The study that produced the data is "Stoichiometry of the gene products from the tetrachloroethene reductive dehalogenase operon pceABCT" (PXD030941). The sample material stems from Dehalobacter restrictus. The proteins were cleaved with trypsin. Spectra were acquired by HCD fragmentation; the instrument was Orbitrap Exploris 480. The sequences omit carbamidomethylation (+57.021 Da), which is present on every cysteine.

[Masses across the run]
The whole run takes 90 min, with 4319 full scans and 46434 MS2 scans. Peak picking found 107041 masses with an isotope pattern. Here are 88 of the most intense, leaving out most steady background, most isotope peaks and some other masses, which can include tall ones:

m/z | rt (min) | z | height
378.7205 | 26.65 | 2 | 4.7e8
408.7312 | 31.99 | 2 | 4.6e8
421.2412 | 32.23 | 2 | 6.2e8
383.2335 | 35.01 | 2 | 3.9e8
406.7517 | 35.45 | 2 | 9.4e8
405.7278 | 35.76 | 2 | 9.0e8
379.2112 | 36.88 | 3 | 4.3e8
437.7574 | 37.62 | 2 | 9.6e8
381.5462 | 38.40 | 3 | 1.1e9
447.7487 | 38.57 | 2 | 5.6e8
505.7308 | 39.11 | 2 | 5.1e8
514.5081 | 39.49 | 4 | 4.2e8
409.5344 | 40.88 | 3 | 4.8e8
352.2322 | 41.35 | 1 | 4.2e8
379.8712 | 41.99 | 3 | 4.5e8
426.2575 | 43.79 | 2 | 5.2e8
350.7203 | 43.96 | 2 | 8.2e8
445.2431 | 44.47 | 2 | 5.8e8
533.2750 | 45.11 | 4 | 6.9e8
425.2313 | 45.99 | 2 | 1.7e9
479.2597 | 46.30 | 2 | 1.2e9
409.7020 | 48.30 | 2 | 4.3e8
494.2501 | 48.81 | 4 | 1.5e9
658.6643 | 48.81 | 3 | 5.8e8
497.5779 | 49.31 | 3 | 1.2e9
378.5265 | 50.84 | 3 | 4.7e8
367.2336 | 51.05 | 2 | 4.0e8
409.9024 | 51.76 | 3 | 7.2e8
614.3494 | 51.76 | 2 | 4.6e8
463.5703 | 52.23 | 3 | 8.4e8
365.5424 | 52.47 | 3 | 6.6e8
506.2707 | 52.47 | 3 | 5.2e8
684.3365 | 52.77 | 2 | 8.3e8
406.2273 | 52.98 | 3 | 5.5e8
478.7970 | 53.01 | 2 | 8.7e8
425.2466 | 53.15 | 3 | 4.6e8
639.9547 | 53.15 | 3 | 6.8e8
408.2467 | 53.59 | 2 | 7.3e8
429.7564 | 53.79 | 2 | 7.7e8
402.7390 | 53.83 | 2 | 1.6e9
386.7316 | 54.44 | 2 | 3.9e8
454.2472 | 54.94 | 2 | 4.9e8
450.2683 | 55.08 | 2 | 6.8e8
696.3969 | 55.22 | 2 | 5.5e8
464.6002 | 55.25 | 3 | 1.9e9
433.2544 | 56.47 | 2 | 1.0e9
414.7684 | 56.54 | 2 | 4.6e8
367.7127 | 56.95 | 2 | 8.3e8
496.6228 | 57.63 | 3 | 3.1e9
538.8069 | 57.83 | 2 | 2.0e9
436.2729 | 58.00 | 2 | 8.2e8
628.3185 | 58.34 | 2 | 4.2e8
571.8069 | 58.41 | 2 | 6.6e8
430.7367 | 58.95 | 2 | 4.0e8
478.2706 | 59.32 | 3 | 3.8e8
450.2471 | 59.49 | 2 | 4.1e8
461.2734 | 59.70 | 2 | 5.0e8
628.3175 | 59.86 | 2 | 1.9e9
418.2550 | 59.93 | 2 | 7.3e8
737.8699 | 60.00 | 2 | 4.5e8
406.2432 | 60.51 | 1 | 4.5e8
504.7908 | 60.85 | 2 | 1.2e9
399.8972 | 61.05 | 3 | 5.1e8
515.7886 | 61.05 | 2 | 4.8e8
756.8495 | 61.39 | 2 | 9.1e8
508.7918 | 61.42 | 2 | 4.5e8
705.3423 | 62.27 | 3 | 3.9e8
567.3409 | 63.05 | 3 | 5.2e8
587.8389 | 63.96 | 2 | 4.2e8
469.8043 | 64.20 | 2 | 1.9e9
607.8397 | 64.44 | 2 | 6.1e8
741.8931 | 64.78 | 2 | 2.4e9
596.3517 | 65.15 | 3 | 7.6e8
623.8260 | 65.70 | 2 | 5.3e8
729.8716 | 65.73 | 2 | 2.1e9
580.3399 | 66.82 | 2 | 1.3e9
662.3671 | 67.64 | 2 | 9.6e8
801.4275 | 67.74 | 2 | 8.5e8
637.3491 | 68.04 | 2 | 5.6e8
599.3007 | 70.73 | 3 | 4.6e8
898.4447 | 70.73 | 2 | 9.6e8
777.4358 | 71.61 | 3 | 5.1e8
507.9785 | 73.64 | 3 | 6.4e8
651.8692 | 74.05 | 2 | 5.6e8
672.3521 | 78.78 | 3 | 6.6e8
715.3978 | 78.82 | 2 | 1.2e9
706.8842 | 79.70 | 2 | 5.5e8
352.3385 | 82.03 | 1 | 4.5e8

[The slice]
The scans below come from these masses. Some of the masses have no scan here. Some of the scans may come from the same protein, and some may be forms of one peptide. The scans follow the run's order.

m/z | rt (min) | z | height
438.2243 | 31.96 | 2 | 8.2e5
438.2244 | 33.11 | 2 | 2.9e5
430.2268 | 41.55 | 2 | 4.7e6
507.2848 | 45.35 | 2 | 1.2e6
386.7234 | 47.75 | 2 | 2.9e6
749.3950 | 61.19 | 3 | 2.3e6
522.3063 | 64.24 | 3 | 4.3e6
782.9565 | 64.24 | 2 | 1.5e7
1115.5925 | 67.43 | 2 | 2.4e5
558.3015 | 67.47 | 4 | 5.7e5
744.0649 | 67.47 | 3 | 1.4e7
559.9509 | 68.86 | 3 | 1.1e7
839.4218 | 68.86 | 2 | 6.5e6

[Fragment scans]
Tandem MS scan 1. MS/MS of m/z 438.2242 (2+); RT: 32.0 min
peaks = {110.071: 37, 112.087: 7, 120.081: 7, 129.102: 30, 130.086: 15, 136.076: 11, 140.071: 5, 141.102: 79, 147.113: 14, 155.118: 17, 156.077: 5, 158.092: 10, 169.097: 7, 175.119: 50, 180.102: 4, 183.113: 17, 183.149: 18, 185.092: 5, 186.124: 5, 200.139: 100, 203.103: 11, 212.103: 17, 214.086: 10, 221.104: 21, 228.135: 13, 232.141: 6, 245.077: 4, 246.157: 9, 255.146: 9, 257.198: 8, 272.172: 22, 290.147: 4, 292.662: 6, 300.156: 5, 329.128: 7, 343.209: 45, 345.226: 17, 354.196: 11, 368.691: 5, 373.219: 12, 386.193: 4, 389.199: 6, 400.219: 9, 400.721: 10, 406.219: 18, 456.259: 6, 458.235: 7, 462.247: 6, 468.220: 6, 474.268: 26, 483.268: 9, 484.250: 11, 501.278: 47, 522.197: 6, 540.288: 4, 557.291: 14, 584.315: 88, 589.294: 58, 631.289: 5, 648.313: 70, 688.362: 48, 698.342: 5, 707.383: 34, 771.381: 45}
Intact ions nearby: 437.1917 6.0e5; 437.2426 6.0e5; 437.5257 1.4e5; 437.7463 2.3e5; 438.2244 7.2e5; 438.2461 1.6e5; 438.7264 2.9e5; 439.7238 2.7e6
Assignment: NIM[Oxidation]QTPR
Certainty: 99%
From: Large ribosomal subunit protein uL5 (rplE, A0A857DH85)
Ions assigned: 200.139 (a2), 584.315 (y5-CH4SO), 648.313 (y5), 175.119 (y1), 501.278 (y4), 272.172 (y2), 228.135 (b2), 373.219 (y3), 484.250 (y4-NH3), 158.092 (y1-NH3), 255.146 (y2-NH3), 483.268 (y4-H2O), 112.087 (immonium R-NH3), 631.289 (y5-NH3)

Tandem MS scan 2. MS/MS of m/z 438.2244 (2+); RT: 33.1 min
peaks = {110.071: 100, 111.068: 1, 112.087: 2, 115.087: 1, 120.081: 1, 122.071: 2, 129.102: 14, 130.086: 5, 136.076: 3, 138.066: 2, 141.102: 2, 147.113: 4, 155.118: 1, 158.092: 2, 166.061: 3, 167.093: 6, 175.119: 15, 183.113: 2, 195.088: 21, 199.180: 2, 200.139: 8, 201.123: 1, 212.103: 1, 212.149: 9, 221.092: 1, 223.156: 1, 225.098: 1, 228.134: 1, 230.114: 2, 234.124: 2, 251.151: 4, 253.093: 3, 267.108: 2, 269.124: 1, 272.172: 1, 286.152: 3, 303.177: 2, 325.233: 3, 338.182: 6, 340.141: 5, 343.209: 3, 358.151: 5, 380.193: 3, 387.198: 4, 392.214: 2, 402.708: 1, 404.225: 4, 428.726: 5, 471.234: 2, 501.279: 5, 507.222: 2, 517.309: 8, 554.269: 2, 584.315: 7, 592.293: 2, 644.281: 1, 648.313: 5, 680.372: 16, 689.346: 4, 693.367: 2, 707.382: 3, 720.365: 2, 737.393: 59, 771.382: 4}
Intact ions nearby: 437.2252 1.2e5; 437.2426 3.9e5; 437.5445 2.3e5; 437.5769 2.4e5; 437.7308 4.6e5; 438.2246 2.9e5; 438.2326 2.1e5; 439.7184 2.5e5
Same precursor as scan 1. Recurring here: that scan's b2, y1, y2, y4 and y5.
Assignment: NIM[Oxidation]QTPR
Certainty: 90%
From: Large ribosomal subunit protein uL5 (rplE, A0A857DH85)
Ions assigned: 175.119 (y1), 200.139 (a2), 584.315 (y5-CH4SO), 648.313 (y5), 501.279 (y4), 112.087 (immonium R-NH3), 158.092 (y1-NH3), 272.172 (y2), 228.134 (b2)
Apparently also in the isolation window: LHELKPAEGSTK, 3+, precursor 437.24. Ions: 147.113 (y1), 251.151 (b2), 380.193 (b3), 392.214 (y4), 592.293 (y6), 689.346 (y7)

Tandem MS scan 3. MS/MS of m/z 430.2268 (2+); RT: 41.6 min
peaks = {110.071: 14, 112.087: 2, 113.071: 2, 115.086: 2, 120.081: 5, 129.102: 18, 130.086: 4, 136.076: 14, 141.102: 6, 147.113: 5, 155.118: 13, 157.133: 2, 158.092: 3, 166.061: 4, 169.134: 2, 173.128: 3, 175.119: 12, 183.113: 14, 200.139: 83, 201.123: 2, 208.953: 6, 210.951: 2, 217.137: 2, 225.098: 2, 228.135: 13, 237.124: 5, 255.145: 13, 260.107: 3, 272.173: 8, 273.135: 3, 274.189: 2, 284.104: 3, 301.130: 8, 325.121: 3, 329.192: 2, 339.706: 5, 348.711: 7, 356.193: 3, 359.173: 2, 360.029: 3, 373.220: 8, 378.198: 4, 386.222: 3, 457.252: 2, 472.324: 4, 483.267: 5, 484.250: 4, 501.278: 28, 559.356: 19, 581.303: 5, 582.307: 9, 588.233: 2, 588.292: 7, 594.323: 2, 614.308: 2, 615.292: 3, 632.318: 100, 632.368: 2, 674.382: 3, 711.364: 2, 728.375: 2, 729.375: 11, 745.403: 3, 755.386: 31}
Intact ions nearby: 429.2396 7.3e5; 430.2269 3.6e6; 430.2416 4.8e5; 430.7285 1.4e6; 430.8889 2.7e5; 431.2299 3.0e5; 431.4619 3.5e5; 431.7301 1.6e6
Compared with scan 1, the neutral mass is about 15.99 Da lighter. The peaks in common include scan 1's b2, y1, y2, y3 and y4. Shifted by that mass: that scan's y5 to 632.318.
Assignment: NIMQTPR
Certainty: 99%
From: Large ribosomal subunit protein uL5 (rplE, A0A857DH85)
Ions assigned: 632.318 (y5), 200.139 (a2), 501.278 (y4), 255.145 (y2-NH3), 228.135 (b2), 175.119 (y1), 373.220 (y3), 272.173 (y2), 483.267 (y4-H2O), 484.250 (y4-NH3), 356.193 (y3-NH3), 158.092 (y1-NH3), 615.292 (y5-NH3), 260.107 (internal-MQ), 745.403 (y6), 728.375 (y6-NH3), 112.087 (immonium R-NH3), 614.308 (y5-H2O), 359.173 (b3)

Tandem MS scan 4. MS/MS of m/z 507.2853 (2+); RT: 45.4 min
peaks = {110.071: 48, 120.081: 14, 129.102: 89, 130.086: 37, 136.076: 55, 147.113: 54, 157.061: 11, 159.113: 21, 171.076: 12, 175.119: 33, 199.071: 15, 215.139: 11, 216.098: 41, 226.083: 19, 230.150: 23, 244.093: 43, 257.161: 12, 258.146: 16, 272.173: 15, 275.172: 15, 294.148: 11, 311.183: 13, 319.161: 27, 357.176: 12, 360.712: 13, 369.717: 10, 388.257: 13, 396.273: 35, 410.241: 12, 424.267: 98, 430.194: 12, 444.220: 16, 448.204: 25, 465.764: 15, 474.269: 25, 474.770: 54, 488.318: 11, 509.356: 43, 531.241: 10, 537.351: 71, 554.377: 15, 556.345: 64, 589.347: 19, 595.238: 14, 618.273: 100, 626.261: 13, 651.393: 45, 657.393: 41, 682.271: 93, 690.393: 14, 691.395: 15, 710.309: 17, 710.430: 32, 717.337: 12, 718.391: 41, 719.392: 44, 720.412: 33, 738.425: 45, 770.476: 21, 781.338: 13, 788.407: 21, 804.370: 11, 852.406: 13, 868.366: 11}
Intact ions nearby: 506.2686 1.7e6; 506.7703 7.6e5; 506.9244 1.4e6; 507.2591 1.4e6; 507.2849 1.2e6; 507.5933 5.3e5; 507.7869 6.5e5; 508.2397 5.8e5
Assignment: NEITPALQK
Certainty: 99%
From: Large ribosomal subunit protein uL5 (rplE, A0A857DH85)
Ions assigned: 129.102 (y1-H2O), 556.345 (y5), 147.113 (y1), 244.093 (b2), 657.393 (y6), 216.098 (a2), 130.086 (y1-NH3), 230.150 (y4++), 770.476 (y7), 226.083 (b2-H2O), 258.146 (y2-NH3), 275.172 (y2), 388.257 (y3), 410.241 (internal-PALQ), 257.161 (y2-H2O), 357.176 (b3)
Apparently also in the isolation window: RPGLINSVSM[Oxidation]EGDK, 3+, precursor 506.92. Ions: 311.183 (b3), 319.161 (y3), 424.267 (b4), 448.204 (y4), 537.351 (b5), 595.238 (y5), 651.393 (b6), 682.271 (y6), 738.425 (b7), 781.338 (y7), 868.366 (y8)

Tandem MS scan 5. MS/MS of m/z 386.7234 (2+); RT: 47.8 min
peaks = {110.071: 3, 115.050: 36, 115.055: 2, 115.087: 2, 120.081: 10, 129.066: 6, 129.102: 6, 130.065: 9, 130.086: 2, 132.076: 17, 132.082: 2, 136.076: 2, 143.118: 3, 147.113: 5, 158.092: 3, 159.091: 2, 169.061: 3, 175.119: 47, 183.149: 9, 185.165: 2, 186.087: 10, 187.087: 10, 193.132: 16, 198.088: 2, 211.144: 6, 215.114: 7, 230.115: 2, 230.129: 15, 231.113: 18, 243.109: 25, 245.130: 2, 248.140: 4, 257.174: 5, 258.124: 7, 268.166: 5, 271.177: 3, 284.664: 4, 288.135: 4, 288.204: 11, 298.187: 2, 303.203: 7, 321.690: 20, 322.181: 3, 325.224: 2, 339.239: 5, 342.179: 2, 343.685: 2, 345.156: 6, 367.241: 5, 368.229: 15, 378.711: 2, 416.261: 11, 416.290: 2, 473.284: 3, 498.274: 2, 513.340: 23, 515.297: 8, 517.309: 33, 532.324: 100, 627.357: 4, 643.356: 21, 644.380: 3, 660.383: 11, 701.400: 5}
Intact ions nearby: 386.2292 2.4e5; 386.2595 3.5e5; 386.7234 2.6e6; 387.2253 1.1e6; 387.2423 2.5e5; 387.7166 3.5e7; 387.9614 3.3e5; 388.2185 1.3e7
Assignment: AGMPIGVK
Certainty: 90%
From: Large ribosomal subunit protein uL5 (rplE, A0A857DH85)
Ions assigned: 513.340 (y5), 303.203 (y3), 129.066 (b2), 129.102 (y1-H2O), 147.113 (y1), 257.174 (y5++), 701.400 (y7), 627.357 (y6-NH3), 644.380 (y6), 130.086 (y1-NH3), 416.290 (y4)

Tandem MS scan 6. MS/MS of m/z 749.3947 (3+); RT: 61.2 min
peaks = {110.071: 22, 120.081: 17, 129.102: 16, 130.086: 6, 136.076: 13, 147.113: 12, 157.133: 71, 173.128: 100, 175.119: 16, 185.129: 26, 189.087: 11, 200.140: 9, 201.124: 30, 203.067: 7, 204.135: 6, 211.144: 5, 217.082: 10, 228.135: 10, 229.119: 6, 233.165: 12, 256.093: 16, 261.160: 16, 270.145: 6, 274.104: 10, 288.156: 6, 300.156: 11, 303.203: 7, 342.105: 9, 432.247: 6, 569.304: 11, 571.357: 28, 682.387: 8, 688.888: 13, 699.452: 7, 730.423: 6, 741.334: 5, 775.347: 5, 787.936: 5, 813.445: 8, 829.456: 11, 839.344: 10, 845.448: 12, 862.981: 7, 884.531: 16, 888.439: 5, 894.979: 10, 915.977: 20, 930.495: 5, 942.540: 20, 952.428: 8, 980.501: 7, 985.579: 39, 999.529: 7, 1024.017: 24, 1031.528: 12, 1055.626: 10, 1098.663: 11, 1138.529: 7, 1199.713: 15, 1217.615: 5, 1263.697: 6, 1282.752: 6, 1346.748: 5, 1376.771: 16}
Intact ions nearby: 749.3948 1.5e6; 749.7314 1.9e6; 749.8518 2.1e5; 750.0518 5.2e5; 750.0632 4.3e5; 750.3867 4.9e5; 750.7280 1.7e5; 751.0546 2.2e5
Assignment: AIDSAVDDLM[Oxidation]TITGQKPVVTR
Certainty: 99%
From: Large ribosomal subunit protein uL5 (rplE, A0A857DH85)
Ions assigned: 157.133 (a2), 985.579 (y9), 571.357 (y5), 185.129 (b2), 256.093 (internal-DSA-H2O), 884.531 (y8), 175.119 (y1), 1199.713 (y11), 845.448 (y15++), 1031.528 (y19++), 300.156 (b3), 1098.663 (y10), 274.104 (internal-DSA), 894.979 (y16++), 813.445 (y15-CH4SO++), 999.529 (y19-CH4SO++), 699.452 (y6), 862.981 (y16-CH4SO++), 730.423 (y13++), 1282.752 (y12-CH4SO), 930.495 (y17++), 787.936 (y14++), 1346.748 (y12)

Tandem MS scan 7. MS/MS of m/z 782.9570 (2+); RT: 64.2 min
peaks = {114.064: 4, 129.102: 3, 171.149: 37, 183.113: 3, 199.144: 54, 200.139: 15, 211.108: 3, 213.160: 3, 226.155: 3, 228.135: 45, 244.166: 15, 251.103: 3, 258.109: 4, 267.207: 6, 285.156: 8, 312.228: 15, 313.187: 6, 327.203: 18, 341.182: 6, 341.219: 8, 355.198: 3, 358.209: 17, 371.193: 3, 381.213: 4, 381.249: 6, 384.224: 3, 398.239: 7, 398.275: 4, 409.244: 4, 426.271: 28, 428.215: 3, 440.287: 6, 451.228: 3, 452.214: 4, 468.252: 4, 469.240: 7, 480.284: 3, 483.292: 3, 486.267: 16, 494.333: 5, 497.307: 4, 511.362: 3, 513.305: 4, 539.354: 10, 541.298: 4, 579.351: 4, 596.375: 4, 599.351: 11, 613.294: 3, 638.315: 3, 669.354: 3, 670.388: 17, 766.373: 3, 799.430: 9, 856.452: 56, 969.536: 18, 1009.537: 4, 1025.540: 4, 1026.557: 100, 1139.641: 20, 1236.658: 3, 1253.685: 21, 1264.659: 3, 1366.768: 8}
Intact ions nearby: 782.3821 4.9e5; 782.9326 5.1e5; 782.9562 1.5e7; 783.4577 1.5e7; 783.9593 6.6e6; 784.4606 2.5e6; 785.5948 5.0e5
Assignment: VVINIGLGEAIQNPK
Certainty: 99%
From: Large ribosomal subunit protein uL5 (rplE, A0A857DH85)
Ions assigned: 1026.557 (y10), 856.452 (y8), 199.144 (b2), 228.135 (internal-IN), 171.149 (a2), 426.271 (b4), 1253.685 (y12), 1139.641 (y11), 969.536 (y9), 327.203 (internal-VIN), 358.209 (y3), 670.388 (y6), 486.267 (y4), 244.166 (y2), 312.228 (b3), 200.139 (internal-IN-CO), 599.351 (y5), 539.354 (b5), 799.430 (y7), 341.219 (internal-INI), 285.156 (internal-NIG), 1366.768 (y13), 469.240 (y4-NH3), 398.239 (internal-INIG), 341.182 (y3-NH3), 440.287 (internal-VINI), 313.187 (internal-AIQ), 579.351 (b6-NH3), 1009.537 (y10-NH3), 258.109 (internal-GEA), 398.275 (a4), 596.375 (b6), 409.244 (b4-NH3), 371.193 (internal-LGEA), 511.362 (a5), 1236.658 (y12-NH3), 129.102 (y1-H2O), 226.155 (y2-H2O), 213.160 (internal-VI)

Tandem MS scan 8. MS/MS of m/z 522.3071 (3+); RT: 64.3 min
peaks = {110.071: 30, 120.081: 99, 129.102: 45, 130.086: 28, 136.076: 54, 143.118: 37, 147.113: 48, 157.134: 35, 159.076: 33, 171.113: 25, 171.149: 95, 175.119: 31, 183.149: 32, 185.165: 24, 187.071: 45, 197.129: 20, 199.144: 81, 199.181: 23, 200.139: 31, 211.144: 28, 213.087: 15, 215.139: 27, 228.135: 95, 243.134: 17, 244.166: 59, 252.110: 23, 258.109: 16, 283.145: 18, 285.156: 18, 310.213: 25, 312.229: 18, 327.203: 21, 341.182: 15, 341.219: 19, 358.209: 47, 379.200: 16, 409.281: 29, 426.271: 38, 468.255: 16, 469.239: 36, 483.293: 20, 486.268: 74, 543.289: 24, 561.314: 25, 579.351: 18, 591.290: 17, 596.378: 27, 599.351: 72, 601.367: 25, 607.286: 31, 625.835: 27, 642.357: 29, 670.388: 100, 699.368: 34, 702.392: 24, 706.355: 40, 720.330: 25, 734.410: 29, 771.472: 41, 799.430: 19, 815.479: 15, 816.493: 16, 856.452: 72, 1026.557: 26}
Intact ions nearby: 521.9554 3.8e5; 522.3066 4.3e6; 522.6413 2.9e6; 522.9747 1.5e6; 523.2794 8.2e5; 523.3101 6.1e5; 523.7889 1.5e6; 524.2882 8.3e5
Same neutral mass as scan 7, in a different charge state and at about the same time. Shared peaks include scan 7's y2, y3, y4, y5, y6, y7, y8 and y10.
Assignment: VVINIGLGEAIQNPK
Certainty: 99%
From: Large ribosomal subunit protein uL5 (rplE, A0A857DH85)
Ions assigned: 670.388 (y6), 228.135 (internal-IN), 171.149 (a2), 199.144 (b2), 486.268 (y4), 856.452 (y8), 599.351 (y5), 244.166 (y2), 147.113 (y1), 358.209 (y3), 187.071 (internal-GE), 129.102 (y1-H2O), 426.271 (b4), 143.118 (internal-IG-CO), 469.239 (y4-NH3), 159.076 (internal-GE-CO), 200.139 (internal-IN-CO), 130.086 (y1-NH3), 596.378 (b6), 1026.557 (y10), 561.314 (y11-H2O++), 171.113 (internal-IG), 327.203 (internal-VIN), 799.430 (y7), 341.219 (internal-INI), 285.156 (internal-NIG), 579.351 (b6-NH3), 312.229 (b3), 468.255 (y4-H2O), 258.109 (internal-GEA), 341.182 (y3-NH3)
Apparently also in the isolation window: NHPELELELITMK, 3+, precursor 522.94. Ions: 252.110 (b2), 379.200 (y3), 591.290 (b5), 720.330 (b6), 734.410 (y6)

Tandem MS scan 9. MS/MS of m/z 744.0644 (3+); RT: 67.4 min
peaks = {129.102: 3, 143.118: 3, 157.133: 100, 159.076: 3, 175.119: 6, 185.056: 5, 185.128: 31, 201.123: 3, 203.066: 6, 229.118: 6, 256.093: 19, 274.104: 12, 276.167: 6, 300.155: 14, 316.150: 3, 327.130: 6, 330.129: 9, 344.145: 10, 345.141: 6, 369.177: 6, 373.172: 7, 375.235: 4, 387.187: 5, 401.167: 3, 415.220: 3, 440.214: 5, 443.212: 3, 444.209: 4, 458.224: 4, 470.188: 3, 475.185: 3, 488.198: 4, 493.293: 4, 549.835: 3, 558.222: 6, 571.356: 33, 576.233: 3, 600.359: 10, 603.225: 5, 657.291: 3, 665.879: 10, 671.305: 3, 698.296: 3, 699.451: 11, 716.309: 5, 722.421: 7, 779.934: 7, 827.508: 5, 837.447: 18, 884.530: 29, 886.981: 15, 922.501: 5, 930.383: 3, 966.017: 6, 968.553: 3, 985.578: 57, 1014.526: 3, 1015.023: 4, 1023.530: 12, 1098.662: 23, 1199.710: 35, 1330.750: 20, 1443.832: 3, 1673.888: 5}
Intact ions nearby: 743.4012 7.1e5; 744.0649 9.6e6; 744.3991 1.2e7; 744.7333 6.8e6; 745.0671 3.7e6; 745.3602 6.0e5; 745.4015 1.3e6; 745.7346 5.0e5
Compared with scan 6, the neutral mass is about 15.99 Da lighter. The peaks in common include scan 6's b3, y1, y5, y6, y8, y9, y10 and y11. Shifted by that mass, divided by the ion's charge: scan 6's y12 to 1330.750, y13++ to 722.421, y14++ to 779.934, y15++ to 837.447, y16++ to 886.981.
Assignment: AIDSAVDDLMTITGQKPVVTR
Certainty: 99%
From: Large ribosomal subunit protein uL5 (rplE, A0A857DH85)
Ions assigned: 157.133 (a2), 985.578 (y9), 1199.710 (y11), 571.356 (y5), 185.128 (b2), 884.530 (y8), 1098.662 (y10), 1330.750 (y12), 256.093 (internal-DSA-H2O), 837.447 (y15++), 886.981 (y16++), 300.155 (b3), 274.104 (internal-DSA), 1023.530 (y19++), 699.451 (y6), 665.879 (y12++), 600.359 (y11++), 344.145 (internal-DDL), 330.129 (internal-VDD), 722.421 (y13++), 373.172 (internal-DSAV), 779.934 (y14++), 203.066 (internal-DS), 369.177 (b4-H2O), 229.118 (internal-ID), 966.017 (y18++), 175.119 (y1), 276.167 (y2), 440.214 (b5-H2O), 827.508 (y7), 387.187 (b4), 922.501 (y17++), 185.056 (internal-DS-H2O), 1673.888 (y15), 493.293 (y9++), 1015.023 (y19-NH3++), 375.235 (y3), 458.224 (b5), 549.835 (y10++), 475.185 (internal-DDLM), 316.150 (internal-IDS), 401.167 (internal-AVDD), 1443.832 (y13), 443.212 (internal-VDDL), 1014.526 (y19-H2O++), 159.076 (internal-SA), 968.553 (y9-NH3), 201.123 (internal-VT)

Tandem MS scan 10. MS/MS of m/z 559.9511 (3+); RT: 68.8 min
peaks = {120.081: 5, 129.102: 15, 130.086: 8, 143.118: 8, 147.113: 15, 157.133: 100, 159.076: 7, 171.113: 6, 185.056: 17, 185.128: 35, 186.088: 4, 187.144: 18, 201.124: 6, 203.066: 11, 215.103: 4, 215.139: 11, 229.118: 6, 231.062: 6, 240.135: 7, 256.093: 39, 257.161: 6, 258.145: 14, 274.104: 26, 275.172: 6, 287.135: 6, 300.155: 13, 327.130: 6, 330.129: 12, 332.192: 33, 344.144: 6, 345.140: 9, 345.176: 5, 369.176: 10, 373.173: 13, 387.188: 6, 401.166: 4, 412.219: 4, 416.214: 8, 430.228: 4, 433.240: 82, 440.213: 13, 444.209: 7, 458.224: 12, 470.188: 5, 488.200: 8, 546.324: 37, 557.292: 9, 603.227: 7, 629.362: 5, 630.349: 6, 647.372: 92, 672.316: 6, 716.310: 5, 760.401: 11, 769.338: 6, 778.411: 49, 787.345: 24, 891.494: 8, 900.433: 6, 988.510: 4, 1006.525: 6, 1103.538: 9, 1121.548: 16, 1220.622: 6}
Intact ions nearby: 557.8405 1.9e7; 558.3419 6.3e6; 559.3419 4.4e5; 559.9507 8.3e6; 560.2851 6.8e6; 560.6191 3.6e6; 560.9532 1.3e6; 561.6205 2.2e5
Compared with scan 9, this peptide measures about 552.34 Da lighter. The peaks in common include that scan's b2, b3, b4 and b5. Shifted by that mass: that scan's y6 to 147.113 (y1 here), y7 to 275.172 (y2 here), y8 to 332.192 (y3 here), y9 to 433.240 (y4 here), y10 to 546.324 (y5 here).
Assignment: AIDSAVDDLMTITGQK
Certainty: 99%
From: Large ribosomal subunit protein uL5 (rplE, A0A857DH85)
Ions assigned: 157.133 (a2), 647.372 (y6), 433.240 (y4), 778.411 (y7), 256.093 (internal-DSA-H2O), 546.324 (y5), 185.128 (b2), 332.192 (y3), 274.104 (internal-DSA), 787.345 (b8), 187.144 (internal-TI-CO), 185.056 (internal-DS-H2O), 1121.548 (y10), 129.102 (y1-H2O), 147.113 (y1), 258.145 (y2-NH3), 373.173 (internal-DSAV), 440.213 (b5-H2O), 300.155 (b3), 330.129 (internal-VDD), 458.224 (b5), 760.401 (y7-H2O), 215.139 (internal-TI), 203.066 (internal-DS), 369.176 (b4-H2O), 1103.538 (y10-H2O), 557.292 (b6), 891.494 (y8), 143.118 (internal-AV-CO), 130.086 (y1-NH3), 416.214 (y4-NH3), 159.076 (internal-SA), 672.316 (b7), 229.118 (internal-ID), 287.135 (internal-TGQ), 344.144 (internal-DDL), 257.161 (y2-H2O), 387.188 (b4), 201.124 (internal-ID-CO), 769.338 (b8-H2O), 171.113 (internal-AV), 275.172 (y2), 1220.622 (y11), 231.062 (internal-DD), 900.433 (b9), 1006.525 (y9), 630.349 (y6-NH3), 629.362 (y6-H2O), 186.088 (internal-GQ), 401.166 (internal-AVDD), 215.103 (internal-VD), 988.510 (y9-H2O), 430.228 (a5)

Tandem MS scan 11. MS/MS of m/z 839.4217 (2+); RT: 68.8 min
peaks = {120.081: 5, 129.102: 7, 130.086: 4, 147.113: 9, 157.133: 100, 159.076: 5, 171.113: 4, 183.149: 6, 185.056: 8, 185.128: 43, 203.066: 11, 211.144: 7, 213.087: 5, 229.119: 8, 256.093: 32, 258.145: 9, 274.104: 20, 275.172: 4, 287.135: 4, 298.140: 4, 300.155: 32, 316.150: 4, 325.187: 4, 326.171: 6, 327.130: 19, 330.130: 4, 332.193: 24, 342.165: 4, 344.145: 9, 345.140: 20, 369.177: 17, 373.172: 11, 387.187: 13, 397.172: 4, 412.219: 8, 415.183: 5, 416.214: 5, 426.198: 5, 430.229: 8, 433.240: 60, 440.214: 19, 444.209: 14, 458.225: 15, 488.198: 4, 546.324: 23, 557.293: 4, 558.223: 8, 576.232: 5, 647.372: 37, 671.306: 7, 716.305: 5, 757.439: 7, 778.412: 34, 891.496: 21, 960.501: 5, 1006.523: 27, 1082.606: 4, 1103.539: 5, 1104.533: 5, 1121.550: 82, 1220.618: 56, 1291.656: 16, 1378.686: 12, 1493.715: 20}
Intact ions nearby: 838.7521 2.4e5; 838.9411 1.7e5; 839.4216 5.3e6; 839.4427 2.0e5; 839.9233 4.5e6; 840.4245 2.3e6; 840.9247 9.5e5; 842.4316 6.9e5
Same neutral mass as scan 10, at another charge and at about the same time. Recurring here: scan 10's y4, y5, y6, y7, y8, y9, y10 and y11.
Assignment: AIDSAVDDLMTITGQK
Certainty: 99%
From: Large ribosomal subunit protein uL5 (rplE, A0A857DH85)
Ions assigned: 157.133 (a2), 1121.550 (y10), 433.240 (y4), 1220.618 (y11), 185.128 (b2), 647.372 (y6), 778.412 (y7), 300.155 (b3), 256.093 (internal-DSA-H2O), 1006.523 (y9), 332.193 (y3), 546.324 (y5), 891.496 (y8), 274.104 (internal-DSA), 1493.715 (y14), 440.214 (b5-H2O), 369.177 (b4-H2O), 1291.656 (y12), 458.225 (b5), 387.187 (b4), 1378.686 (y13), 373.172 (internal-DSAV), 203.066 (internal-DS), 344.145 (internal-DDL), 147.113 (y1), 258.145 (y2-NH3), 430.229 (a5), 185.056 (internal-DS-H2O), 229.119 (internal-ID), 129.102 (y1-H2O), 1104.533 (y10-NH3), 159.076 (internal-SA), 1103.539 (y10-H2O), 416.214 (y4-NH3), 298.140 (internal-IDS-H2O), 275.172 (y2), 557.293 (b6), 316.150 (internal-IDS), 330.130 (internal-VDD), 287.135 (internal-TGQ), 171.113 (internal-AV), 130.086 (y1-NH3)

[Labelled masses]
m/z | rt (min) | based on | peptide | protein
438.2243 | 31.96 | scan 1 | NIM[Oxidation]QTPR | rplE
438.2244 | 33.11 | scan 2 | NIM[Oxidation]QTPR | rplE
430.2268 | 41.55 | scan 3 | NIMQTPR | rplE
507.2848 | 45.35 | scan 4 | NEITPALQK | rplE
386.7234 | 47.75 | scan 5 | AGMPIGVK | rplE
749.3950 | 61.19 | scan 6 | AIDSAVDDLM[Oxidation]TITGQKPVVTR | rplE
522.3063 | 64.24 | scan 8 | VVINIGLGEAIQNPK | rplE
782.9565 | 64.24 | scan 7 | VVINIGLGEAIQNPK | rplE
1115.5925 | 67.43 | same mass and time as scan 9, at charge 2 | AIDSAVDDLMTITGQKPVVTR | rplE
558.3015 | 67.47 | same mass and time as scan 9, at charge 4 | AIDSAVDDLMTITGQKPVVTR | rplE
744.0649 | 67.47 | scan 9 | AIDSAVDDLMTITGQKPVVTR | rplE
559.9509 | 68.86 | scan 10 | AIDSAVDDLMTITGQK | rplE
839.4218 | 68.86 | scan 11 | AIDSAVDDLMTITGQK | rplE

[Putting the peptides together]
- Scans 1, 2, 3, 4, 5, 6, 7, 8, 9, 10 and 11: 6 peptides of Large ribosomal subunit protein uL5 (rplE, A0A857DH85). These scans cover residues 10-18, 24-30, 34-69 and 81-88 of its 179 residues.